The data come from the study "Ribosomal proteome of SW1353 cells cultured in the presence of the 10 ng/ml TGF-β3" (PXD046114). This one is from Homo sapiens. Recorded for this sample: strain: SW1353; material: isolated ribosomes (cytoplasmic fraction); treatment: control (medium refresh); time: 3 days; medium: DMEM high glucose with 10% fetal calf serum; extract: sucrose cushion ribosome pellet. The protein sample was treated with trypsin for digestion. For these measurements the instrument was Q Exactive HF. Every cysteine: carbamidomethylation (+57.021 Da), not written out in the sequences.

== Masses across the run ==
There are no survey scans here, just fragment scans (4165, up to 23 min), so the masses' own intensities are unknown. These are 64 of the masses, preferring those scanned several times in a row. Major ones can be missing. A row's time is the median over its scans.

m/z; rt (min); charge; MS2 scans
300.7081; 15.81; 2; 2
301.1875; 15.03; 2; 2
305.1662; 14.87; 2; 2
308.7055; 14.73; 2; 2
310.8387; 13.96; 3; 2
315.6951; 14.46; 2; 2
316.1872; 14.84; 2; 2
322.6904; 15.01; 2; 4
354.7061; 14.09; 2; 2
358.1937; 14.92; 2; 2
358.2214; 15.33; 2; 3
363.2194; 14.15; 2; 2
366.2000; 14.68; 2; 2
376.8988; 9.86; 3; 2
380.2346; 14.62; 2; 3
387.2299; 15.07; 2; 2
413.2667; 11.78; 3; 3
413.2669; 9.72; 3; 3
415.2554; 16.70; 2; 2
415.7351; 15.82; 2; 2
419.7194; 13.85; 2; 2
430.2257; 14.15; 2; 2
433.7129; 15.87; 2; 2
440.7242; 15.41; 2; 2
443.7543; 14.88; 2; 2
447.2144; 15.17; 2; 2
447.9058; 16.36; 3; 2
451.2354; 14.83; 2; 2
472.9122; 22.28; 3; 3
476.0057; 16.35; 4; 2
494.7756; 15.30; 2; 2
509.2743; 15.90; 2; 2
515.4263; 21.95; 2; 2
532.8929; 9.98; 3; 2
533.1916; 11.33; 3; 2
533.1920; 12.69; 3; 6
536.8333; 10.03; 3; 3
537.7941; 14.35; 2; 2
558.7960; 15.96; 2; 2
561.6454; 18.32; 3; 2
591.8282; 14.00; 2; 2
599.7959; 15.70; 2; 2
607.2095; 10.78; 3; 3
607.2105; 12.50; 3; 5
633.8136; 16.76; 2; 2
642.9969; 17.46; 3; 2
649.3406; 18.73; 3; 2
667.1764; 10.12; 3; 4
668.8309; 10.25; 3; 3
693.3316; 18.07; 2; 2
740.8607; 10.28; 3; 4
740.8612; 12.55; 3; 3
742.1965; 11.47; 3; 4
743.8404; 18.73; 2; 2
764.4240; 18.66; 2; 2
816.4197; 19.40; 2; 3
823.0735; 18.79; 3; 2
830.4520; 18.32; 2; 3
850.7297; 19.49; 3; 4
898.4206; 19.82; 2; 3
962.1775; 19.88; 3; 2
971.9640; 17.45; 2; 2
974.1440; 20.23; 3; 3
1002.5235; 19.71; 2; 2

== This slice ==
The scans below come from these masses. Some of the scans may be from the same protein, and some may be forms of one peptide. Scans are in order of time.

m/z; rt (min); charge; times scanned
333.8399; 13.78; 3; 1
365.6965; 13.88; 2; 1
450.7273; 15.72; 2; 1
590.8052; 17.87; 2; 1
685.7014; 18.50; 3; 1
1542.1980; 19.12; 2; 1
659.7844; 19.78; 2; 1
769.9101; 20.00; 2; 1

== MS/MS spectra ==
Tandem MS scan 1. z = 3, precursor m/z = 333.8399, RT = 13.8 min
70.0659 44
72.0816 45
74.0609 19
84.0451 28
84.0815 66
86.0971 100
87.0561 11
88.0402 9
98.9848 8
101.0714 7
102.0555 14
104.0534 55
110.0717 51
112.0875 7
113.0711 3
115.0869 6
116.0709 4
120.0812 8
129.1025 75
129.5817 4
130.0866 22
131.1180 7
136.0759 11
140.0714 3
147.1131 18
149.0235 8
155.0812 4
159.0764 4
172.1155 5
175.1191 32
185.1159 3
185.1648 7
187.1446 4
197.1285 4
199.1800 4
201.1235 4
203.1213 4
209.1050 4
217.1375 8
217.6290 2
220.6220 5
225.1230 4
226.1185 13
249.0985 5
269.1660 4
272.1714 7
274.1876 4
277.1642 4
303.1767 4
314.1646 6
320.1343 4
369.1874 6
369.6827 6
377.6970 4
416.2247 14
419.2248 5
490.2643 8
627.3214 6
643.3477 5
Proposed peptides:
  MLQHAASNK (confidence 55%)
  something else (confidence 45%)
Labelled peaks:
m/z 74.06: y1 2+
m/z 84.05: immonium Q-NH3
m/z 84.08: immonium K-NH3
m/z 86.10: immonium L/I
m/z 87.06: immonium N
m/z 101.07: immonium Q
m/z 104.05: immonium M
m/z 110.07: immonium H
m/z 129.10: y1-H2O
m/z 130.09: y1-NH3
m/z 147.11: y1
m/z 217.14: a2
m/z 314.16: y6 2+
m/z 369.19: y7-H2O 2+
m/z 369.68: y7-NH3 2+
m/z 419.22: y4
m/z 490.26: y5
m/z 627.32: y6

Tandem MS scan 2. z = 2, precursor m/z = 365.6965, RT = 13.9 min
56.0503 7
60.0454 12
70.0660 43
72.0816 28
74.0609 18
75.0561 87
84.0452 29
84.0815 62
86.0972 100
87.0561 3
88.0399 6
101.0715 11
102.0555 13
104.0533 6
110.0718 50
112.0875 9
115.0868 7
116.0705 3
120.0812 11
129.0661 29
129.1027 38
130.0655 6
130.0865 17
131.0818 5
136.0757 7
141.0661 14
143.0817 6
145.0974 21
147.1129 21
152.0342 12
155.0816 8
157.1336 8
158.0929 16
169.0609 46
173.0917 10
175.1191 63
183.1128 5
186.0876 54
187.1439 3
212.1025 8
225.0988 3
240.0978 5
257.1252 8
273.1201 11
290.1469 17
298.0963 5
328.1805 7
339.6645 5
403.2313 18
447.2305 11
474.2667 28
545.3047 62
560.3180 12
Proposed peptides:
  GQAALDR (confidence 99%)
Labelled peaks:
m/z 84.05: immonium Q-NH3
m/z 86.10: immonium L/I
m/z 88.04: immonium D
m/z 101.07: immonium Q
m/z 112.09: immonium R-NH3
m/z 158.09: a2
m/z 169.06: b2-NH3
m/z 175.12: y1
m/z 186.09: b2
m/z 240.10: b3-NH3
m/z 257.13: b3
m/z 273.12: y2-NH3
m/z 290.15: y2
m/z 328.18: y6-H2O 2+
m/z 403.23: y3
m/z 474.27: y4
m/z 545.30: y5

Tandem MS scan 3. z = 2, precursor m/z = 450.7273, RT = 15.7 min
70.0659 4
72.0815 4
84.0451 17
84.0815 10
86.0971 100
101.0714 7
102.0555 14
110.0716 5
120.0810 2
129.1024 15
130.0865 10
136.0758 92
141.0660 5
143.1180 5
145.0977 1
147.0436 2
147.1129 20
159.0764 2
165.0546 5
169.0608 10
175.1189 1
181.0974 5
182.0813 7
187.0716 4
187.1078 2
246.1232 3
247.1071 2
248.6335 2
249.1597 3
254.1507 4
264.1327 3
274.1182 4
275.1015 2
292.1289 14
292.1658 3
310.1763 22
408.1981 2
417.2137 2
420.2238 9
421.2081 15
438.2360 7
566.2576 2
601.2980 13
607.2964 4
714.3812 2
Proposed peptides:
  EGLYQYK (confidence 99%)
Labelled peaks:
m/z 84.05: immonium E-H2O
m/z 84.08: immonium K-NH3
m/z 86.10: immonium L/I
m/z 101.07: immonium Q
m/z 102.06: a1
m/z 129.10: y1-H2O
m/z 130.09: y1-NH3
m/z 136.08: immonium Y
m/z 147.11: y1
m/z 159.08: a2
m/z 169.06: b2-H2O
m/z 187.07: b2
m/z 264.13: YQ-CO internal
m/z 292.13: YQ internal
m/z 292.17: y2-H2O
m/z 310.18: y2
m/z 420.22: y3-H2O
m/z 421.21: y3-NH3
m/z 438.24: y3
m/z 601.30: y4
m/z 714.38: y5

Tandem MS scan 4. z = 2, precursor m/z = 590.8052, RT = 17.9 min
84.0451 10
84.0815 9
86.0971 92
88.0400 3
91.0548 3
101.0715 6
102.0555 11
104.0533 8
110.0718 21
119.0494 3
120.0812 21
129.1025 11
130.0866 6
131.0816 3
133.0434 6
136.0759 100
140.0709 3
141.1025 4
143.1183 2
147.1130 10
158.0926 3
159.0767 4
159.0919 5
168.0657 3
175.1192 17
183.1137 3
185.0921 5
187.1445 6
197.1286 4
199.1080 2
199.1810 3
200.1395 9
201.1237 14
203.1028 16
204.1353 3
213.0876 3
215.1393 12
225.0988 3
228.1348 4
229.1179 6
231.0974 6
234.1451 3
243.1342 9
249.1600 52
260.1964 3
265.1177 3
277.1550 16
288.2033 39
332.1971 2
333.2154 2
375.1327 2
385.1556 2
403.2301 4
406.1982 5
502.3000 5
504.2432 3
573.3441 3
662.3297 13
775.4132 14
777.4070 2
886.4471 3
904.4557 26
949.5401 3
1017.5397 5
Proposed peptides:
  YLELCVDLR (confidence 99%)
Labelled peaks:
m/z 84.05: immonium E-H2O
m/z 86.10: immonium L/I
m/z 88.04: immonium D
m/z 102.06: immonium E
m/z 133.04: immonium C(cam)
m/z 136.08: immonium Y
m/z 158.09: y1-NH3
m/z 175.12: y1
m/z 201.12: DL-CO internal
m/z 215.14: LE-CO internal
m/z 229.12: DL internal
m/z 243.13: LE internal
m/z 249.16: a2
m/z 277.16: b2
m/z 288.20: y2
m/z 375.13: CVD internal
m/z 403.23: y3
m/z 406.20: b3
m/z 502.30: y4
m/z 662.33: y5
m/z 775.41: y6
m/z 886.45: y7-H2O
m/z 904.46: y7
m/z 1017.54: y8

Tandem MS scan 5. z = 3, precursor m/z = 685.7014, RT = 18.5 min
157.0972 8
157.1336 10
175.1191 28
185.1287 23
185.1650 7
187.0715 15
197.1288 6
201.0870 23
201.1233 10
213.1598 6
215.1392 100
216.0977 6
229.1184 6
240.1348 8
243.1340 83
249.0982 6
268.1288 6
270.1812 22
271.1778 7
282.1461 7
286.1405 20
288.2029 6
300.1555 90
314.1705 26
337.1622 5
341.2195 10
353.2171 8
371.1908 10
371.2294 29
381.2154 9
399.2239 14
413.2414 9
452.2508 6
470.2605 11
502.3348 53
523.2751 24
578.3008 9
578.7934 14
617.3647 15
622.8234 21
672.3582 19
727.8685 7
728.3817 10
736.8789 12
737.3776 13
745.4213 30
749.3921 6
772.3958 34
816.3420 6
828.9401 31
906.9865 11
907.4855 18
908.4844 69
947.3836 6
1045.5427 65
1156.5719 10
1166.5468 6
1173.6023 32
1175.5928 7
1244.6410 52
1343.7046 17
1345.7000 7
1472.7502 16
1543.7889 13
Proposed peptides:
  LEGVLAEVAQHYQDTLIR (confidence 99%)
Labelled peaks:
m/z 157.10: GV internal
m/z 157.13: LA-CO internal
m/z 175.12: y1
m/z 185.13: LA internal
m/z 185.17: VL-CO internal
m/z 187.07: EG internal
m/z 201.09: AE internal
m/z 201.12: EV-CO internal
m/z 213.16: VL internal
m/z 215.14: a2
m/z 229.12: EV internal
m/z 243.13: b2
m/z 268.13: EGV-H2O internal
m/z 270.18: GVL internal
m/z 271.18: y2-NH3
m/z 282.15: b3-H2O
m/z 286.14: EGV internal
m/z 288.20: y2
m/z 300.16: b3
m/z 314.17: LAE internal
m/z 337.16: AQH internal
m/z 341.22: GVLA internal
m/z 371.19: AEVA internal
m/z 371.23: a4
m/z 381.22: b4-H2O
m/z 399.22: b4
m/z 413.24: VLAE internal
m/z 502.33: y4
m/z 523.28: y8 2+
m/z 578.30: y9-H2O 2+
m/z 578.79: y9-NH3 2+
m/z 617.36: y5
m/z 622.82: y10 2+
m/z 672.36: y11 2+
m/z 727.87: y12-H2O 2+
m/z 736.88: y12 2+
m/z 737.38: y12 2+ isotope
m/z 745.42: y6
m/z 772.40: y13 2+
m/z 828.94: y14 2+
m/z 906.99: y16 2+
m/z 907.49: y16 2+ isotope
m/z 908.48: y7
m/z 1045.54: y8
m/z 1156.57: y9-NH3
m/z 1173.60: y9
m/z 1244.64: y10
m/z 1343.70: y11
m/z 1472.75: y12
m/z 1543.79: y13

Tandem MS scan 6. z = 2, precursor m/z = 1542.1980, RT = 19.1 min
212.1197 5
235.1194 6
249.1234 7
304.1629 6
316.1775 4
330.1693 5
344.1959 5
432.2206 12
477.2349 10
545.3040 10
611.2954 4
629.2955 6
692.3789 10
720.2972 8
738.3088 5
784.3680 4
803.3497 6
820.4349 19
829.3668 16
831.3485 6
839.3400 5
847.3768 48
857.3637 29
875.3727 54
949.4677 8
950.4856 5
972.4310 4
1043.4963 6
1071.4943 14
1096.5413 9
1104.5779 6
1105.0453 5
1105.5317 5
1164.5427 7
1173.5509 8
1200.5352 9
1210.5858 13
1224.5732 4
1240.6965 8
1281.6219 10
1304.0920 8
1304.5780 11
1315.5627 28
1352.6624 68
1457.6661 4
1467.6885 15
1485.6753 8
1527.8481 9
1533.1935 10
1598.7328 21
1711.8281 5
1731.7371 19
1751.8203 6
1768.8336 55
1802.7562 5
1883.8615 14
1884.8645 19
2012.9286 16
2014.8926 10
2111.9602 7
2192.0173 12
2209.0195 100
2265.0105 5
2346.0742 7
Proposed peptides:
  FTLDCTHPVEDGIMDAANFEQFLQER (confidence 99%)
Labelled peaks:
m/z 235.12: HP internal
m/z 249.12: b2
m/z 304.16: y2
m/z 330.17: TLD internal
m/z 344.20: b3-H2O
m/z 432.22: y3
m/z 477.23: b4
m/z 545.30: y4
m/z 692.38: y5
m/z 720.30: b6-H2O
m/z 738.31: b6
m/z 820.43: y6
m/z 847.38: a7
m/z 857.36: b7-H2O
m/z 875.37: b7
m/z 949.47: y7
m/z 972.43: b8
m/z 1043.50: a9
m/z 1071.49: b9
m/z 1096.54: y8
m/z 1164.54: y20-H2O 2+
m/z 1173.55: y20 2+
m/z 1200.54: b10
m/z 1210.59: y9
m/z 1281.62: y10
m/z 1304.09: y22 2+
m/z 1315.56: b11
m/z 1352.66: y11
m/z 1457.67: a13
m/z 1467.69: y12
m/z 1485.68: b13
m/z 1533.19: prec-H2O 2+
m/z 1598.73: y13
m/z 1711.83: y14
m/z 1731.74: b15
m/z 1751.82: y15-NH3
m/z 1768.83: y15
m/z 1802.76: b16
m/z 1883.86: y16
m/z 1884.86: y16 isotope
m/z 2012.93: y17
m/z 2111.96: y18
m/z 2192.02: y19-NH3
m/z 2209.02: y19
m/z 2346.07: y20

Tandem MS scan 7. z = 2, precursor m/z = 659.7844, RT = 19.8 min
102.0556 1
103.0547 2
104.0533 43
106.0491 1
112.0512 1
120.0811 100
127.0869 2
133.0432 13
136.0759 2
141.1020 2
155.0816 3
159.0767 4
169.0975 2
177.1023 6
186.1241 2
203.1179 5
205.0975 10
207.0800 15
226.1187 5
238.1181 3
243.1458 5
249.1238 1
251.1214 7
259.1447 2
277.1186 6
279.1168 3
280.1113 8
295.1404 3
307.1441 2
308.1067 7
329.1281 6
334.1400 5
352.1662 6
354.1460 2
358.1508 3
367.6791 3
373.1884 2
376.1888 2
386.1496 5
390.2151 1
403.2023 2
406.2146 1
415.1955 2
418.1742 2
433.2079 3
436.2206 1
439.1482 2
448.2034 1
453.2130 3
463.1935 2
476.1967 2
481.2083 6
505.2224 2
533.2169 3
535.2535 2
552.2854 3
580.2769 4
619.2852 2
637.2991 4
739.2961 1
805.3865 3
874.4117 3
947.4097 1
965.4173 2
Proposed peptides:
  FGFEVGPACFMG (confidence 99%)
Labelled peaks:
m/z 102.06: immonium E
m/z 104.05: immonium M
m/z 120.08: immonium F
m/z 127.09: GP-CO internal
m/z 133.04: immonium C(cam)
m/z 141.10: PA-CO internal
m/z 155.08: GP internal
m/z 169.10: PA internal
m/z 177.10: a2
m/z 205.10: b2
m/z 207.08: y2
m/z 226.12: GPA internal
m/z 249.12: FE-CO internal
m/z 251.12: FM-CO internal
m/z 277.12: FE internal
m/z 279.12: FM internal
m/z 280.11: CF-CO internal
m/z 308.11: CF internal
m/z 329.13: PAC internal
m/z 334.14: GFE internal
m/z 352.17: b3
m/z 354.15: y3
m/z 376.19: FEV internal
m/z 386.15: GPAC internal
m/z 433.21: GFEV internal
m/z 439.15: CFM internal
m/z 453.21: a4
m/z 463.19: b4-H2O
m/z 476.20: PACF internal
m/z 481.21: b4
m/z 552.29: a5
m/z 580.28: b5
m/z 619.29: b6-H2O
m/z 637.30: b6
m/z 739.30: y7
m/z 805.39: b8
m/z 947.41: b9-H2O
m/z 965.42: b9

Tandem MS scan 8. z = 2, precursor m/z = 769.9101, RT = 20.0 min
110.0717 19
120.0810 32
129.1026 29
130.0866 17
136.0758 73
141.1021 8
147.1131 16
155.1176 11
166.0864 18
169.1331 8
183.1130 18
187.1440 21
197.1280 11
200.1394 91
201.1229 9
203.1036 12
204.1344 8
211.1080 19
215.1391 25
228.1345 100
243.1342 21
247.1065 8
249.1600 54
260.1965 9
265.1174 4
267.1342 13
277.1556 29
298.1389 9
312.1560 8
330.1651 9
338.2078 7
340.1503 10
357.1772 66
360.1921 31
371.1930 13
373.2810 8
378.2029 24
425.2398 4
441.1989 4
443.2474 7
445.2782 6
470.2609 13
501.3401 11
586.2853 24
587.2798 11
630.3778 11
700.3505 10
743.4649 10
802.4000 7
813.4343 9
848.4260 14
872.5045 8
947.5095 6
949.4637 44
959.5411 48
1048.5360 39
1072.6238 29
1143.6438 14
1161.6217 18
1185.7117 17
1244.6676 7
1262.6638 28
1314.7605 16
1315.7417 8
Proposed peptides:
  YLNEFEELAILGK (confidence 99%)
Labelled peaks:
m/z 120.08: immonium F
m/z 129.10: y1-H2O
m/z 130.09: y1-NH3
m/z 136.08: immonium Y
m/z 147.11: y1
m/z 204.13: y2
m/z 249.16: a2
m/z 277.16: b2
m/z 357.18: LNE internal
m/z 501.34: y5
m/z 743.46: y7
m/z 872.50: y8
m/z 1262.66: y11

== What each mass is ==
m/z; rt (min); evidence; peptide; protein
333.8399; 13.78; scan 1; MLQHAASNK (uncertain); IQGAP1, if the peptide is right
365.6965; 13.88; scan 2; GQAALDR; RPL13A
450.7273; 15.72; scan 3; EGLYQYK; EIF3A
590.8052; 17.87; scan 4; YLELCVDLR; EIF3A
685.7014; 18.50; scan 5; LEGVLAEVAQHYQDTLIR; IQGAP1
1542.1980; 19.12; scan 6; FTLDCTHPVEDGIMDAANFEQFLQER; RPL22
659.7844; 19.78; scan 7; FGFEVGPACFMG; COL5A1
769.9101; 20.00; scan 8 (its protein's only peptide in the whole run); YLNEFEELAILGK; EIF2AK1 (rests on one peptide)

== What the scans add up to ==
- Scans 3 and 4: 2 peptides of Eukaryotic translation initiation factor 3 subunit A (EIF3A, Q14152). These scans cover residues 54-62 and 69-75 of its 1382 residues.